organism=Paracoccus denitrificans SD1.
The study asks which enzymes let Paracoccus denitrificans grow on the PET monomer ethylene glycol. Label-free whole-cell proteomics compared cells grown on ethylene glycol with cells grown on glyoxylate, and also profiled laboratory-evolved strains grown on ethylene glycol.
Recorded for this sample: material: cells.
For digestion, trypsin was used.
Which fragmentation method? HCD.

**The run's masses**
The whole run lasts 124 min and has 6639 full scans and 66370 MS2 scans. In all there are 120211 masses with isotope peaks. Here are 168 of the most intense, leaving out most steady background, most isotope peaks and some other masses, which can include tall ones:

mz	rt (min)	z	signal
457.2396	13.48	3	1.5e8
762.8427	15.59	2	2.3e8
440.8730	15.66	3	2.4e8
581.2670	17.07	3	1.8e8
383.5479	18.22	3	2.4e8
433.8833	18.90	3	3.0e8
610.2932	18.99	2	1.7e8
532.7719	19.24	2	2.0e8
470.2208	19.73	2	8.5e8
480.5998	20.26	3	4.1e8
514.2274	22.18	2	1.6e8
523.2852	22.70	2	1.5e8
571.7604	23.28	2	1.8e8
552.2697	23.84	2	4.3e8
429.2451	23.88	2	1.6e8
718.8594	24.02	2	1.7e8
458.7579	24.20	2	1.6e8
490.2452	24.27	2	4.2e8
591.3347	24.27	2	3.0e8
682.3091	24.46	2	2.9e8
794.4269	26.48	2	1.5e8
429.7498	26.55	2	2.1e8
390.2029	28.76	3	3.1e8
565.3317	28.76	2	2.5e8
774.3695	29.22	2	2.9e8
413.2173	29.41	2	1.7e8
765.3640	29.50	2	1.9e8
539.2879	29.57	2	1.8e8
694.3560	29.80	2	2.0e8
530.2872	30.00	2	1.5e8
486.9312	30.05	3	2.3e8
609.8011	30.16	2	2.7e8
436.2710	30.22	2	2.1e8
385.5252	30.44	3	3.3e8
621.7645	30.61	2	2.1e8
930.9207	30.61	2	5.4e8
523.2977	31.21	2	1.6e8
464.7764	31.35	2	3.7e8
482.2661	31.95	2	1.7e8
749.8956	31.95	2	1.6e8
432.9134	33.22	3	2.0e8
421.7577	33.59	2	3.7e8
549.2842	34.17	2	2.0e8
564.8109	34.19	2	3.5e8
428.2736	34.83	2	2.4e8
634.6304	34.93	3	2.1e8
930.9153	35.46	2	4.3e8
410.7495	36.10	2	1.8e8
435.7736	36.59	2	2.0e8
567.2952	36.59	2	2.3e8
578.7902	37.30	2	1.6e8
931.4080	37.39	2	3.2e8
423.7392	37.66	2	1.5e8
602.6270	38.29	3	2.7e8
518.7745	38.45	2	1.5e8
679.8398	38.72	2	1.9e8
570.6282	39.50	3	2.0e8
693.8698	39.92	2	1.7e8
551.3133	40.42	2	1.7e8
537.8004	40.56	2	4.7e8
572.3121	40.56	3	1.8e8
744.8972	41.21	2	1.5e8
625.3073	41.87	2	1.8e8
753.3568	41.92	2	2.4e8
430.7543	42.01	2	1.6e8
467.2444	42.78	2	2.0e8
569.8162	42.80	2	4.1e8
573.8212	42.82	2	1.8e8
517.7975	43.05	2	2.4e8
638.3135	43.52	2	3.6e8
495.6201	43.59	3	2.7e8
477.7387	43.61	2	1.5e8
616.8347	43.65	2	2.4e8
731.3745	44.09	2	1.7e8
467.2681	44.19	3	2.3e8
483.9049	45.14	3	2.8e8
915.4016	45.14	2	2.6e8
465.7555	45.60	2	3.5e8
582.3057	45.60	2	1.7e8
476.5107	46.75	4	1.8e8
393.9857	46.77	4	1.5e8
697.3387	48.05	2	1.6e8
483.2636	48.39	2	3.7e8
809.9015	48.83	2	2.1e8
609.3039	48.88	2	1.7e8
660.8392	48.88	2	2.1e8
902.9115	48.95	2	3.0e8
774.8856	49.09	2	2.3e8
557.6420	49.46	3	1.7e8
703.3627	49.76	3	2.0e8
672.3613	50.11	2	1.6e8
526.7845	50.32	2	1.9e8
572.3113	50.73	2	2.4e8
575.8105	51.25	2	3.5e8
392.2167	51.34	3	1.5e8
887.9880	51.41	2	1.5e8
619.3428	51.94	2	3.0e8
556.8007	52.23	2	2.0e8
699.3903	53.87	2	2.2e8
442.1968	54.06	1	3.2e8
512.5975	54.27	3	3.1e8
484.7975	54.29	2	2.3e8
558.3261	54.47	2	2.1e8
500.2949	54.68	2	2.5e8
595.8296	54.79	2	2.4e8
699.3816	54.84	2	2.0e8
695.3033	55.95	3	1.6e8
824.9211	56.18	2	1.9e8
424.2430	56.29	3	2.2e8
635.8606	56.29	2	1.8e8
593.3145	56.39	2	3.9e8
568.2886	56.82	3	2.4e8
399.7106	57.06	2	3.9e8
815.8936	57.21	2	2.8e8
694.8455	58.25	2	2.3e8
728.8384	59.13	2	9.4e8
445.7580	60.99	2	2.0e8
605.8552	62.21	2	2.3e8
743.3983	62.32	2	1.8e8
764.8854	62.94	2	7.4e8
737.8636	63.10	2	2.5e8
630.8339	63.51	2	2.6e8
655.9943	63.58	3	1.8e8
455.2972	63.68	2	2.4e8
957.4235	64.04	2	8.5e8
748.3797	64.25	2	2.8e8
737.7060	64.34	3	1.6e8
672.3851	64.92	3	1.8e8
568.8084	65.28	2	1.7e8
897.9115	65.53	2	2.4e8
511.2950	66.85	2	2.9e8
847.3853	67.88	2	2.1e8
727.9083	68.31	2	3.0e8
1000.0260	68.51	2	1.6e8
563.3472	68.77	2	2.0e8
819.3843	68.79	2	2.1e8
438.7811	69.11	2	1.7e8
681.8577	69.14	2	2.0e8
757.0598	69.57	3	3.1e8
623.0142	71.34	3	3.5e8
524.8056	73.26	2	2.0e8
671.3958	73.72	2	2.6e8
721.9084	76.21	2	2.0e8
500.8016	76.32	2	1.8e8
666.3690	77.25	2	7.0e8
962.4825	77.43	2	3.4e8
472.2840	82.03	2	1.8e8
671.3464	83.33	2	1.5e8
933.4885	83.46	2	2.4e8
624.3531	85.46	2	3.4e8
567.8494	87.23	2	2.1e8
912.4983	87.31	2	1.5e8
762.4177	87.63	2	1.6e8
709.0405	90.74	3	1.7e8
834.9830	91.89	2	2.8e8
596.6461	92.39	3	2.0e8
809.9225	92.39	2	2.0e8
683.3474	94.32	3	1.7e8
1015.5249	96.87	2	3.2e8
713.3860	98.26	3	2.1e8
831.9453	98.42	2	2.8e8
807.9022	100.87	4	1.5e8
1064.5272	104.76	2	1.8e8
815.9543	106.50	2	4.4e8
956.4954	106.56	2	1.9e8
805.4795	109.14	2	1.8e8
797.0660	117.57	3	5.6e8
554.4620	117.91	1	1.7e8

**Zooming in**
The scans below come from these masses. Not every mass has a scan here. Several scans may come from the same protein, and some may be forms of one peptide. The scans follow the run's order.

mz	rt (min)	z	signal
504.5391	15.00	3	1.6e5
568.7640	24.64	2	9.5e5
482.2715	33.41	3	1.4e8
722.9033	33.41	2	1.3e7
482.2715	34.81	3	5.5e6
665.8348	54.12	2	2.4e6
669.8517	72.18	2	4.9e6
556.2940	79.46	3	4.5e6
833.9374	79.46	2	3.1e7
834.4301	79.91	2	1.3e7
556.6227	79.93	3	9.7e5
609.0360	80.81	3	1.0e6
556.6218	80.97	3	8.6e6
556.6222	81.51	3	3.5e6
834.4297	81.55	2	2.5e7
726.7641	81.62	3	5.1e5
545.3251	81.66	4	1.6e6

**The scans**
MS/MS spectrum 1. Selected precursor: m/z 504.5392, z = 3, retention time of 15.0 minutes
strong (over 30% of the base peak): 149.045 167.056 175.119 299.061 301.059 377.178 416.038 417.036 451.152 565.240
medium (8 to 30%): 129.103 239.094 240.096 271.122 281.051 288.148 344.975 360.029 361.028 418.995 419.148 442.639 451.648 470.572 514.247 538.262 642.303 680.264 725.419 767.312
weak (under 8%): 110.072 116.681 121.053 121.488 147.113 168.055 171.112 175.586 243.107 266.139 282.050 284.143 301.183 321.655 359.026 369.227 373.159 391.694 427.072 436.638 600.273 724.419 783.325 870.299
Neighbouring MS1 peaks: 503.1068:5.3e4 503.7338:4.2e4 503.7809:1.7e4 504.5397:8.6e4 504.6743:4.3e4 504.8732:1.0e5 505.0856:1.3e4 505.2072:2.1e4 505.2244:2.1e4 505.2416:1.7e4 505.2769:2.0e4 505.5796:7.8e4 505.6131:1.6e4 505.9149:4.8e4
Identified fragments: 175.119 y1+, 271.122 b2-NH3+, 288.148 b2+, 321.655 b5++, 373.159 b6++, 377.178 y3+, 514.247 b4+, 565.240 y5+, 642.303 b5+, 680.264 y6+, 870.299 y8+
Shortlist: {"MRPEQCSDGMSDR": 0.90}

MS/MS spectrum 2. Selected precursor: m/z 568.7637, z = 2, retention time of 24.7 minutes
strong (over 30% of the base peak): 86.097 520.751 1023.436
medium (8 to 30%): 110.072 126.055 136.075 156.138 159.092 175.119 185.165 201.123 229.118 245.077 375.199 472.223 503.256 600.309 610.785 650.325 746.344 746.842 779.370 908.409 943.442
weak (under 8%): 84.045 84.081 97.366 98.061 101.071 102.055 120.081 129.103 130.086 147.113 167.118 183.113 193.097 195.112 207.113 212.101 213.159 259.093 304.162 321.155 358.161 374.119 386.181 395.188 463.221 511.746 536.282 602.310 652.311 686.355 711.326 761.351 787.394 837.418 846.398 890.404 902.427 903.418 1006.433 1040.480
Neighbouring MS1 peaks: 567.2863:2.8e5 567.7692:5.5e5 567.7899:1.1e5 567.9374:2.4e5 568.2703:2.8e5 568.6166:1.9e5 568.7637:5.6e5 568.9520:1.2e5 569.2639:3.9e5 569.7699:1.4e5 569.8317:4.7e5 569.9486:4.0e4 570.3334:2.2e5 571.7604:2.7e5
Identified fragments: 84.045 imm E-H2O, 86.097 imm L/I, 101.071 imm Q, 102.055 imm E, 120.081 imm F, 175.119 y1+, 201.123 a2+, 229.118 b2+, 245.077 internal DE, 259.093 internal EE, 304.162 y2+, 358.161 b3+, 374.119 internal DEE, 375.199 y3+, 503.256 y4+, 650.325 y5+, 761.351 y6-H2O+, 779.370 y6+, 890.404 y7-H2O+, 908.409 y7+, 1023.436 y8+
Shortlist: {"IDEEFQAER": 0.99}

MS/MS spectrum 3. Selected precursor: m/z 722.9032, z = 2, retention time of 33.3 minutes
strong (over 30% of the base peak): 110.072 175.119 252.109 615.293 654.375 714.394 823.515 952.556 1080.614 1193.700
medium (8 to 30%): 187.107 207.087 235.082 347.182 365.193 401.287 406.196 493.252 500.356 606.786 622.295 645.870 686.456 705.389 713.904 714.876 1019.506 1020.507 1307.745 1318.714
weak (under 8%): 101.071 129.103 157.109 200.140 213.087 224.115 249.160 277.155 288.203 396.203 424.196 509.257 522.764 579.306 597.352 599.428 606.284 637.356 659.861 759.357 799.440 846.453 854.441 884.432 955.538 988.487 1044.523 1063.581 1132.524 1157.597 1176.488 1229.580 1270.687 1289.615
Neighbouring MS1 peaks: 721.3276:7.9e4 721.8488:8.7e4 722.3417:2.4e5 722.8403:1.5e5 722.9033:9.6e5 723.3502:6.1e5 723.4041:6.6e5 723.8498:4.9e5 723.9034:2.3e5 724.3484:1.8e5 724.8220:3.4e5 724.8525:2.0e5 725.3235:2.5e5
Identified fragments: 101.071 imm Q, 110.072 imm H, 157.109 y1-H2O+, 175.119 y1+, 187.107 internal SV, 224.115 a2+, 235.082 b2-NH3+, 252.109 b2+, 288.203 y2+, 347.182 b3-H2O+, 365.193 b3+, 401.287 y3+, 493.252 b4+, 500.356 y4+, 522.764 b9++, 579.306 b10++, 597.352 y10++, 599.428 y5+, 622.295 b5+, 654.375 y11++, 686.456 y6+, 713.904 precursor-H2O++, 714.394 precursor-NH3++, 759.357 b6+, 823.515 y7+, 952.556 y8+, 1044.523 b9+, 1063.581 y9-NH3+, 1080.614 y9+, 1157.597 b10+, 1193.700 y10+, 1270.687 b11+, 1307.745 y11+
Shortlist: {"HNLQEHSVVLIR": 0.99}

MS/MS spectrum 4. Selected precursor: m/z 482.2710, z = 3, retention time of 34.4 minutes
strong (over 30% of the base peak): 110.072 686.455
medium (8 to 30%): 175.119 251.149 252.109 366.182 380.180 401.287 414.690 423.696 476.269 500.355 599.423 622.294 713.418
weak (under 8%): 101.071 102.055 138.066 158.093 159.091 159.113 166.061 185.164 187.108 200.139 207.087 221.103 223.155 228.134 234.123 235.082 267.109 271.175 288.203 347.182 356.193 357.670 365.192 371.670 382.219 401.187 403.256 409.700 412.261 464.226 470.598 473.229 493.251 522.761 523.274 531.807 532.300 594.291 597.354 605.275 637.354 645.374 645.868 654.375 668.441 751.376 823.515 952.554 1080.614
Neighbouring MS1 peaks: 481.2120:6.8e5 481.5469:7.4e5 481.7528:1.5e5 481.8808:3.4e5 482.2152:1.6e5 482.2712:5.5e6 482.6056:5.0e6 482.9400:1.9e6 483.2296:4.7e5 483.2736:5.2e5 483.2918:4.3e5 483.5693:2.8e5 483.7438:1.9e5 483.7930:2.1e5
Same neutral mass as scan 3, at another charge. The peaks in common include that scan's y4+, y5+, y6+, y7+, y8+, y9+, y10++ and y11++.
Identified fragments: 101.071 imm Q, 102.055 imm E, 110.072 imm H, 158.093 y1-NH3+, 159.113 internal SV-CO, 175.119 y1+, 187.108 internal SV, 200.139 internal NL-CO, 228.134 internal NL, 235.082 b2-NH3+, 252.109 b2+, 267.109 internal EH, 271.175 y2-NH3+, 288.203 y2+, 347.182 b3-H2O+, 356.193 internal NLQ, 365.192 b3+, 371.670 b6-NH3++, 380.180 b6++, 401.287 y3+, 403.256 y7-H2O++, 412.261 y7++, 414.690 b7-H2O++, 423.696 b7++, 464.226 b8-H2O++, 473.229 b8++, 476.269 precursor-H2O+++, 493.251 b4+, 500.355 y4+, 522.761 b9++, 531.807 y9-H2O++, 532.300 y9-NH3++, 597.354 y10++, 599.423 y5+, 622.294 b5+, 645.374 y11-H2O++, 645.868 y11-NH3++, 654.375 y11++, 668.441 y6-H2O+, 686.455 y6+, 823.515 y7+, 952.554 y8+, 1080.614 y9+
Shortlist: {"HNLQEHSVVLIR": 0.99}

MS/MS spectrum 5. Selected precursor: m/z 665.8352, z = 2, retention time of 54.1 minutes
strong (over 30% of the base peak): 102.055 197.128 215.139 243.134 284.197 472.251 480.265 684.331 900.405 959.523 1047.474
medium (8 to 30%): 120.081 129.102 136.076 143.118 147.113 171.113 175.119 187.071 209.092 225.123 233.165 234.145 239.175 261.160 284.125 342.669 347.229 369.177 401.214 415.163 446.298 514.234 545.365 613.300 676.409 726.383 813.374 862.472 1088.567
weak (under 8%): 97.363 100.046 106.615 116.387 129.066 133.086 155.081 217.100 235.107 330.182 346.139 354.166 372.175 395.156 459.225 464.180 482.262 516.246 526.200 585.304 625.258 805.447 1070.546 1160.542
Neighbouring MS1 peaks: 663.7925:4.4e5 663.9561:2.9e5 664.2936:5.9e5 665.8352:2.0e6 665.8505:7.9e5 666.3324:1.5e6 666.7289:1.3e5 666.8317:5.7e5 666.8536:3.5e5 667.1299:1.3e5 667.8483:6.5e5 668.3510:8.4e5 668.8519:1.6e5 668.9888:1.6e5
Identified fragments: 102.055 imm E, 120.081 imm F, 143.118 a2+, 171.113 b2+, 175.119 y1+, 284.125 internal PDA, 284.197 b3+, 342.669 y6++, 401.214 y3+, 472.251 y4+, 684.331 y6+, 726.383 b7-H2O+, 813.374 y7+, 900.405 y8+, 1047.474 y9+
Shortlist: {"GLIFSEPDAPER": 0.99}
Probable co-eluting peptide: EIEPGEMVVISK (2+), giving 147.113 y1+, 234.145 y2+, 243.134 b2+, 347.229 y3+, 372.175 b3+, 446.298 y4+, 545.365 y5+, 676.409 y6+, 805.447 y7+, 862.472 y8+, 959.523 y9+, 1088.567 y10+

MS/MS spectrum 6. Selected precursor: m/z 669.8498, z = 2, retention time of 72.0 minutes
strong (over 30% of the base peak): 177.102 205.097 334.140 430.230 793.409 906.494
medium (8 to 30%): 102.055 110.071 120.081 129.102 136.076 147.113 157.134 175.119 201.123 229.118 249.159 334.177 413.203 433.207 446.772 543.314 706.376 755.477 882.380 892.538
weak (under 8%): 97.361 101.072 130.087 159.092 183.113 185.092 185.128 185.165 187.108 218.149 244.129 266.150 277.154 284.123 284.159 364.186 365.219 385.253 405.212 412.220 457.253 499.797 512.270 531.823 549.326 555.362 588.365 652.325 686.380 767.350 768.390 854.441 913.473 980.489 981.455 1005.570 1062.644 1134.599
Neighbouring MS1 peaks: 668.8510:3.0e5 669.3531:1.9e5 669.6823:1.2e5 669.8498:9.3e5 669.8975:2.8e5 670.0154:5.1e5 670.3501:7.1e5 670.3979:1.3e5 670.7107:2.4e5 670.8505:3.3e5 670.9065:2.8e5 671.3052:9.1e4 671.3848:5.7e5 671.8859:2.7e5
Identified fragments: 102.055 imm E, 120.081 imm F, 129.102 y1-H2O+, 130.087 y1-NH3+, 136.076 imm Y, 147.113 y1+, 177.102 a2+, 183.113 internal IS-H2O, 201.123 internal IS, 205.097 b2+, 229.118 internal EV, 249.159 internal YI-CO, 277.154 internal YI, 284.123 internal PGE, 334.140 b3+, 364.186 internal ISY, 405.212 a4+, 412.220 y4-H2O+, 413.203 y4-NH3+, 430.230 y4+, 433.207 b4+, 543.314 y5+, 706.376 y6+, 793.409 y7+, 906.494 y8+, 1005.570 y9+, 1134.599 y10+
Shortlist: {"GFEVISYIPGEK": 0.99}

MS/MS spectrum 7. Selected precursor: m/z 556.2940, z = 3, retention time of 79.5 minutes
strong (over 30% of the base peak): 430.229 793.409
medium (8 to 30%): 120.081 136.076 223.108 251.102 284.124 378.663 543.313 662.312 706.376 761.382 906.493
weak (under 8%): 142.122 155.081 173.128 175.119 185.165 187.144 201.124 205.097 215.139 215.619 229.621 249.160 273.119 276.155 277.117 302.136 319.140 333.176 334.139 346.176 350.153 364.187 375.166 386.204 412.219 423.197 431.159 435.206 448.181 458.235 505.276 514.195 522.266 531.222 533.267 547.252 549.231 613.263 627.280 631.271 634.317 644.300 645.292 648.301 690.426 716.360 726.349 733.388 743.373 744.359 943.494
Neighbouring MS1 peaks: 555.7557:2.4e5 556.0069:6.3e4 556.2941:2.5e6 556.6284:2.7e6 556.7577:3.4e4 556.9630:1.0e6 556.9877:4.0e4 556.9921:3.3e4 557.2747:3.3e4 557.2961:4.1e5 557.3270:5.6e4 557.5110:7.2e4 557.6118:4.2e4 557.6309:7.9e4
Relative to scan 6, this peptide measures about 328.18 Da heavier. Shared peaks include that scan's y4+, y5+, y6+, y7+ and y8+. Shifted by that mass: that scan's b2+ to 533.267 (b5+ here), b3+ to 662.312 (b6+ here), b4+ to 761.382 (b7+ here).
Identified fragments: 120.081 imm F, 136.076 imm Y, 155.081 internal PG, 173.128 internal IS-CO, 187.144 a2+, 201.124 internal IS, 205.097 internal GF, 215.139 b2+, 215.619 y4++, 223.108 internal SY-CO, 251.102 internal SY, 273.119 internal TNG, 276.155 y2+, 277.117 internal FE, 284.124 internal PGE, 319.140 internal NGF, 333.176 y3+, 334.139 internal GFE, 346.176 internal ISY-H2O, 364.187 internal ISY, 386.204 b4+, 412.219 y4-H2O+, 430.229 y4+, 448.181 internal NGFE, 505.276 a5+, 533.267 b5+, 543.313 y5+, 634.317 a6+, 644.300 b6-H2O+, 645.292 b6-NH3+, 662.312 b6+, 706.376 y6+, 733.388 a7+, 743.373 b7-H2O+, 744.359 b7-NH3+, 761.382 b7+, 793.409 y7+, 906.493 y8+, 943.494 b9-H2O+
Shortlist: {"LTNGFEVISYIPGEK": 0.99}

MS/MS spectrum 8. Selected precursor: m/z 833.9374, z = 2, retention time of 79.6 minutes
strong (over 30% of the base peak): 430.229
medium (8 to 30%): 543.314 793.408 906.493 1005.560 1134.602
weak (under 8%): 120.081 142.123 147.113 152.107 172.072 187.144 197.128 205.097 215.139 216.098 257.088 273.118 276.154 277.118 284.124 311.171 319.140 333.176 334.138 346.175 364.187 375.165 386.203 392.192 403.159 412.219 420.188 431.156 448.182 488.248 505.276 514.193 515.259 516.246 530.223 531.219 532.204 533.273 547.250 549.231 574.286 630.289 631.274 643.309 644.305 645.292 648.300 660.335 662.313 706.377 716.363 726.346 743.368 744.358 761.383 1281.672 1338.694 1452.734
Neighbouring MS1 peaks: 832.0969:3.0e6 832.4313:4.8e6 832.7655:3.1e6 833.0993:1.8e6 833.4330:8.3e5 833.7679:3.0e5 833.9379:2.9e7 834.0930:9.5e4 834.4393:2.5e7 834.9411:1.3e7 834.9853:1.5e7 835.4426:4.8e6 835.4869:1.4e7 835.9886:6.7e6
Same neutral mass as scan 7, in a different charge state and at about the same time. Shared peaks include that scan's b7+, y2+, y3+, y4+, y5+, y6+, y7+ and y8+.
Identified fragments: 120.081 imm F, 147.113 y1+, 172.072 internal NG, 187.144 a2+, 197.128 b2-H2O+, 205.097 internal GF, 215.139 b2+, 216.098 internal TN, 273.118 internal TNG, 276.154 y2+, 277.118 internal FE, 284.124 internal PGE, 311.171 b3-H2O+, 319.140 internal NGF, 333.176 y3+, 334.138 internal GFE, 346.175 internal ISY-H2O, 364.187 internal ISY, 386.203 b4+, 412.219 y4-H2O+, 420.188 internal TNGF, 430.229 y4+, 448.182 internal NGFE, 505.276 a5+, 515.259 b5-H2O+, 516.246 b5-NH3+, 533.273 b5+, 543.314 y5+, 644.305 b6-H2O+, 645.292 b6-NH3+, 662.313 b6+, 706.377 y6+, 743.368 b7-H2O+, 744.358 b7-NH3+, 761.383 b7+, 793.408 y7+, 906.493 y8+, 1005.560 y9+, 1134.602 y10+, 1281.672 y11+, 1338.694 y12+, 1452.734 y13+
Shortlist: {"LTNGFEVISYIPGEK": 0.99}

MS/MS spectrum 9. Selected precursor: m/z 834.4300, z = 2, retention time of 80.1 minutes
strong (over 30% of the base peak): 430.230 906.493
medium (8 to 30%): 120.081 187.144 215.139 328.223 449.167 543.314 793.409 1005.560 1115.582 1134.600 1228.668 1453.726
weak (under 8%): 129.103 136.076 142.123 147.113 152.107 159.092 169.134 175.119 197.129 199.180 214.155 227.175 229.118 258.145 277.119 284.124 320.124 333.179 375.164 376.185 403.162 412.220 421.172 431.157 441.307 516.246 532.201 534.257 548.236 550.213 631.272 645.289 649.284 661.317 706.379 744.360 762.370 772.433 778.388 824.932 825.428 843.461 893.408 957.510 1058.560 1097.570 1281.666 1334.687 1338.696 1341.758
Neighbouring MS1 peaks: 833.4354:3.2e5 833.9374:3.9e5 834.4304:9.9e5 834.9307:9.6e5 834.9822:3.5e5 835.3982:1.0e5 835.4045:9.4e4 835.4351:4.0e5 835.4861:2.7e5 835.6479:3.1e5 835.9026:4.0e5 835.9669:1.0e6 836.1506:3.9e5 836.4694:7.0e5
Against scan 8, the neutral mass is about 0.99 Da heavier. The peaks in common include that scan's y5+, y6+, y7+, y8+, y9+, y10+, y11+ and y12+. Moved by the same mass: scan 8's b5+ to 534.257, b7+ to 762.370, y13+ to 1453.726.
Identified fragments: 120.081 imm F, 129.103 y1-H2O+, 136.076 imm Y, 147.113 y1+, 187.144 a2+, 197.129 b2-H2O+, 215.139 b2+, 229.118 internal EV, 258.145 y2-H2O+, 277.119 internal FE, 284.124 internal PGE, 320.124 internal N[Deamidated]GF, 333.179 y3+, 376.185 internal FEV, 412.220 y4-H2O+, 421.172 internal TN[Deamidated]GF, 430.230 y4+, 449.167 internal N[Deamidated]GFE, 516.246 b5-H2O+, 534.257 b5+, 543.314 y5+, 645.289 b6-H2O+, 706.379 y6+, 744.360 b7-H2O+, 762.370 b7+, 793.409 y7+, 825.428 precursor-H2O++, 906.493 y8+, 1005.560 y9+, 1134.600 y10+, 1281.666 y11+, 1338.696 y12+, 1453.726 y13+
Shortlist: {"LTN[Deamidated]GFEVISYIPGEK": 0.99}

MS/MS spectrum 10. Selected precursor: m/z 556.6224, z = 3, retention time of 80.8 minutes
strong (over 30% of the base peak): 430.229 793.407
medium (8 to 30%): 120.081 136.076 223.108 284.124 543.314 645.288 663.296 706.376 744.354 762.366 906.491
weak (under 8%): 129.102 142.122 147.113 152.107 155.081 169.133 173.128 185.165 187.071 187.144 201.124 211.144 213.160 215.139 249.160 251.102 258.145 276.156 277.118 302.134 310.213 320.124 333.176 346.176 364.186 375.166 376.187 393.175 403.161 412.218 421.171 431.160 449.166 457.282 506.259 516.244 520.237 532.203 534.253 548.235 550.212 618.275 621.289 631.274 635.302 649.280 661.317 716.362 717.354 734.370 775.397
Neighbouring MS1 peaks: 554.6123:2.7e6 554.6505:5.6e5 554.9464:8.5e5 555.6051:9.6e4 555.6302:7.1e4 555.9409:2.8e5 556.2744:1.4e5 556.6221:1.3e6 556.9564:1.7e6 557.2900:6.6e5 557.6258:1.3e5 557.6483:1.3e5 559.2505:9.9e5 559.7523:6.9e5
The same neutral mass as scan 9, in a different charge state. Shared peaks include scan 9's b7+, y1+, y3+, y4+, y5+, y6+, y7+ and y8+.
Identified fragments: 120.081 imm F, 129.102 y1-H2O+, 136.076 imm Y, 147.113 y1+, 155.081 internal PG, 173.128 internal IS-CO, 185.165 internal VI-CO, 187.071 internal GE, 187.144 a2+, 201.124 internal IS, 211.144 internal IP, 213.160 internal VI, 215.139 b2+, 223.108 internal SY-CO, 251.102 internal SY, 258.145 y2-H2O+, 276.156 y2+, 277.118 internal FE, 284.124 internal PGE, 320.124 internal N[Deamidated]GF, 333.176 y3+, 346.176 internal ISY-H2O, 364.186 internal ISY, 376.187 internal FEV, 412.218 y4-H2O+, 421.171 internal TN[Deamidated]GF, 430.229 y4+, 449.166 internal N[Deamidated]GFE, 506.259 a5+, 516.244 b5-H2O+, 534.253 b5+, 543.314 y5+, 635.302 a6+, 645.288 b6-H2O+, 663.296 b6+, 706.376 y6+, 734.370 a7+, 744.354 b7-H2O+, 762.366 b7+, 775.397 y7-H2O+, 793.407 y7+, 906.491 y8+
Shortlist: {"LTN[Deamidated]GFEVISYIPGEK": 0.95}

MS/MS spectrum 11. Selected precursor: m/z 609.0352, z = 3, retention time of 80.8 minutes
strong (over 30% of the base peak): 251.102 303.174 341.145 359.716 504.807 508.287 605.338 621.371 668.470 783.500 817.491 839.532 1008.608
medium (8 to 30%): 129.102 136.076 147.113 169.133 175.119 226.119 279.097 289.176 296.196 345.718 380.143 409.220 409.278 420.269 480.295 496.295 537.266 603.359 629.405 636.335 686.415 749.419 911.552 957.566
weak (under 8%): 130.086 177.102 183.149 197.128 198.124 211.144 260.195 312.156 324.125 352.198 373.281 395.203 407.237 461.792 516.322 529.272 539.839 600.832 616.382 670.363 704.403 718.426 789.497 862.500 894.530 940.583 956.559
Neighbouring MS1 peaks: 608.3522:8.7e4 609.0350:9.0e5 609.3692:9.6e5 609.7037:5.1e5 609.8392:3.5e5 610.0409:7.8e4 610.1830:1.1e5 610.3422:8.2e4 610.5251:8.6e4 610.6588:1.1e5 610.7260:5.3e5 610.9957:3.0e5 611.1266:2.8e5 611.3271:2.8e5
Identified fragments: 129.102 y1-H2O+, 130.086 y1-NH3+, 147.113 y1+, 183.149 internal IP-CO, 197.128 b2-H2O+, 198.124 internal PQ-CO, 211.144 internal IP, 226.119 internal PQ, 260.195 y2+, 296.196 internal PVV, 312.156 internal DPV, 341.145 internal PQD, 352.198 b3+, 359.716 b7++, 373.281 y3+, 395.203 internal THGV, 407.237 internal HGVI, 409.220 b4+, 409.278 internal VIPV, 480.295 a5+, 496.295 y9-NH3++, 504.807 y9++, 508.287 b5+, 537.266 internal PVPQD, 603.359 precursor-NH3+++, 621.371 b6+, 636.335 internal PQDPVV, 668.470 y6+, 718.426 b7+, 783.500 y7+, 789.497 a8+, 817.491 b8+, 894.530 y8-NH3+, 911.552 y8+, 1008.608 y9+
Shortlist: {"ITHGVIPVPQDPVVLLK": 0.99}

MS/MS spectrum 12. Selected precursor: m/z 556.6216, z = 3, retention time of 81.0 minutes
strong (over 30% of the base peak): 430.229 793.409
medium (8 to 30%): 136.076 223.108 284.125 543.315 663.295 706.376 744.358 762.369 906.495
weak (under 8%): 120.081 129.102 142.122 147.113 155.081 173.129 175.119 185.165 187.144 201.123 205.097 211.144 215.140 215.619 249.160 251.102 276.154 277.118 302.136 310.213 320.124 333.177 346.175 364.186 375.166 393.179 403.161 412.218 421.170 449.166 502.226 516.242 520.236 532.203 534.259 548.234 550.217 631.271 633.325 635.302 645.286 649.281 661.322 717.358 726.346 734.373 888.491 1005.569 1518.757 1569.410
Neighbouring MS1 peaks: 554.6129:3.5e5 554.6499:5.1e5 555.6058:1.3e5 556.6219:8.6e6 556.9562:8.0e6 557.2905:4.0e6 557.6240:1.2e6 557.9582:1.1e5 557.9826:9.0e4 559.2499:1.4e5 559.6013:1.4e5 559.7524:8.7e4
The same precursor as scan 10 and at about the same time. The peaks in common include scan 10's y1+, y2+, y3+, y4+, y5+, y6+, y7+ and y8+.
Identified fragments: 120.081 imm F, 129.102 y1-H2O+, 136.076 imm Y, 147.113 y1+, 155.081 internal PG, 173.129 internal IS-CO, 187.144 a2+, 201.123 internal IS, 205.097 internal GF, 211.144 internal IP, 215.140 b2+, 215.619 y4++, 223.108 internal SY-CO, 251.102 internal SY, 276.154 y2+, 277.118 internal FE, 284.125 internal PGE, 320.124 internal N[Deamidated]GF, 333.177 y3+, 346.175 internal ISY-H2O, 364.186 internal ISY, 412.218 y4-H2O+, 421.170 internal TN[Deamidated]GF, 430.229 y4+, 449.166 internal N[Deamidated]GFE, 516.242 b5-H2O+, 534.259 b5+, 543.315 y5+, 635.302 a6+, 645.286 b6-H2O+, 663.295 b6+, 706.376 y6+, 734.373 a7+, 744.358 b7-H2O+, 762.369 b7+, 793.409 y7+, 888.491 y8-H2O+, 906.495 y8+, 1005.569 y9+
Shortlist: {"LTN[Deamidated]GFEVISYIPGEK": 0.95}

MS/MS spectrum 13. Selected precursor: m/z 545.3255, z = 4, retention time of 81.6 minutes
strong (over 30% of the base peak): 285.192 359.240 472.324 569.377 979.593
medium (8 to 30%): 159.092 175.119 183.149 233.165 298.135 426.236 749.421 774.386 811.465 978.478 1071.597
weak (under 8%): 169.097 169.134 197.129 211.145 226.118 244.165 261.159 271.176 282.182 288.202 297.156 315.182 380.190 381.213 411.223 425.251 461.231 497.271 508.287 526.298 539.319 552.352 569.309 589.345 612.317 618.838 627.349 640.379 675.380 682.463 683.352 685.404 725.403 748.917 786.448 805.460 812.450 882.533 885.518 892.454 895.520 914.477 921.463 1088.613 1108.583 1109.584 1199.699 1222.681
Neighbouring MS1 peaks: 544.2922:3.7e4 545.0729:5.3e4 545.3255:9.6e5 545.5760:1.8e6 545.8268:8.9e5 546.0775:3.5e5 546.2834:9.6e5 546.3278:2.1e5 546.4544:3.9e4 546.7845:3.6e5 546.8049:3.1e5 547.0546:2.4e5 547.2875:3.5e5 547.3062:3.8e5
Identified fragments: 159.092 imm W, 169.097 internal PA, 175.119 y1+, 183.149 internal LP-CO, 211.145 internal LP, 226.118 internal PQ, 233.165 a2+, 261.159 b2+, 271.176 y2-NH3+, 282.182 internal PLA, 285.192 y5++, 288.202 y2+, 297.156 internal PQA, 315.182 internal WK, 359.240 y3+, 411.223 internal PAEL, 425.251 internal KPQA, 426.236 internal KPAE, 472.324 y4+, 497.271 internal PQATV, 552.352 y5-NH3+, 569.377 y5+, 682.463 y6+, 683.352 internal PQATVW, 685.404 b6+, 748.917 b13++, 749.421 b13++ isotope, 786.448 b7+, 805.460 b14++, 882.533 y8+, 885.518 b8+, 895.520 y16++, 979.593 y9+, 1071.597 b9+, 1199.699 b10+
Shortlist: {"FLKPQATVWKPAELPLALR": 0.99}

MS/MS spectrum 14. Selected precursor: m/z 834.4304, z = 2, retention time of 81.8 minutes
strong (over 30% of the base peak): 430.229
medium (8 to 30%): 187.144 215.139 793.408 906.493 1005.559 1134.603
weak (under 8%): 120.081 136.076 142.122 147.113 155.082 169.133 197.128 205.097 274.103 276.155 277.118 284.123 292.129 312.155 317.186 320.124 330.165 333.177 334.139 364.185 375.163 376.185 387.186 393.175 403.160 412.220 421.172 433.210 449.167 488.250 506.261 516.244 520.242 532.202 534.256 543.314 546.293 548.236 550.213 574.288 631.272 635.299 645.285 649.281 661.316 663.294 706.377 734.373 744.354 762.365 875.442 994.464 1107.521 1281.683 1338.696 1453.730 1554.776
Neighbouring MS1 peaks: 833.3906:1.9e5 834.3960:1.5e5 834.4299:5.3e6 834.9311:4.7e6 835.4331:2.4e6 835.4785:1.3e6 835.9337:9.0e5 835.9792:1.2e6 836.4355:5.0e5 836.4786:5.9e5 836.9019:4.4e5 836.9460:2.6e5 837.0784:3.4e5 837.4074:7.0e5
Same precursor as scan 9, but 2 min later. Shared peaks include that scan's y6+, y7+, y8+, y9+, y10+, y11+, y12+ and y13+.
Identified fragments: 120.081 imm F, 136.076 imm Y, 147.113 y1+, 155.082 internal PG, 187.144 a2+, 197.128 b2-H2O+, 205.097 internal GF, 215.139 b2+, 274.103 internal TN[Deamidated]G, 276.155 y2+, 277.118 internal FE, 284.123 internal PGE, 312.155 b3-H2O+, 320.124 internal N[Deamidated]GF, 330.165 b3+, 333.177 y3+, 334.139 internal GFE, 364.185 internal ISY, 376.185 internal FEV, 387.186 b4+, 412.220 y4-H2O+, 421.172 internal TN[Deamidated]GF, 430.229 y4+, 433.210 internal GFEV, 449.167 internal N[Deamidated]GFE, 506.261 a5+, 516.244 b5-H2O+, 534.256 b5+, 543.314 y5+, 635.299 a6+, 645.285 b6-H2O+, 663.294 b6+, 706.377 y6+, 734.373 a7+, 744.354 b7-H2O+, 762.365 b7+, 793.408 y7+, 875.442 b8+, 906.493 y8+, 1005.559 y9+, 1134.603 y10+, 1281.683 y11+, 1338.696 y12+, 1453.730 y13+, 1554.776 y14+
Shortlist: {"LTN[Deamidated]GFEVISYIPGEK": 0.99}

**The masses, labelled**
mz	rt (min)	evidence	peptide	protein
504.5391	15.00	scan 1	MRPEQCSDGMSDR	SH3, type 3 domain protein (A1AZ21)
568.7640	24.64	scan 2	IDEEFQAER	ATP12 ATPase (A1B060)
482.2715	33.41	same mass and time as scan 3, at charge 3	HNLQEHSVVLIR	rpsL
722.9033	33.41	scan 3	HNLQEHSVVLIR	rpsL
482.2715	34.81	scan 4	HNLQEHSVVLIR	rpsL
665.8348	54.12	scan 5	GLIFSEPDAPER	SH3, type 3 domain protein (A1AZ21)
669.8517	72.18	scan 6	GFEVISYIPGEK	rpsL
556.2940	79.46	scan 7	LTNGFEVISYIPGEK	rpsL
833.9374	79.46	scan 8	LTNGFEVISYIPGEK	rpsL
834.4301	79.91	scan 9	LTN[Deamidated]GFEVISYIPGEK	rpsL
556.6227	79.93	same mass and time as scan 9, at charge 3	LTN[Deamidated]GFEVISYIPGEK	rpsL
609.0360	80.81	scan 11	ITHGVIPVPQDPVVLLK	ATP12 ATPase (A1B060)
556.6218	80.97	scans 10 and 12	LTN[Deamidated]GFEVISYIPGEK	rpsL
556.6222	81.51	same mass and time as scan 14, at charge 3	LTN[Deamidated]GFEVISYIPGEK	rpsL
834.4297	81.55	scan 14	LTN[Deamidated]GFEVISYIPGEK	rpsL
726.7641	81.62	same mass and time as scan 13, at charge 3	FLKPQATVWKPAELPLALR	SH3, type 3 domain protein (A1AZ21)
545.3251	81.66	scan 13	FLKPQATVWKPAELPLALR	SH3, type 3 domain protein (A1AZ21)

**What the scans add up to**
- Scans 1, 5 and 13: 3 peptides of SH3, type 3 domain protein (Pden_0401, A1AZ21). These scans cover residues 88-106, 122-133 and 166-178 of its 206 residues.
- Scans 2 and 11: 2 peptides of ATP12 ATPase (Pden_0792, A1B060). These scans cover residues 134-150 and 198-206 of its 236 residues.
- Scans 3, 4, 6, 7, 8, 9, 10, 12 and 14: 3 peptides of Small ribosomal subunit protein uS12 (rpsL, A1B021). These scans cover residues 57-83 of its 123 residues.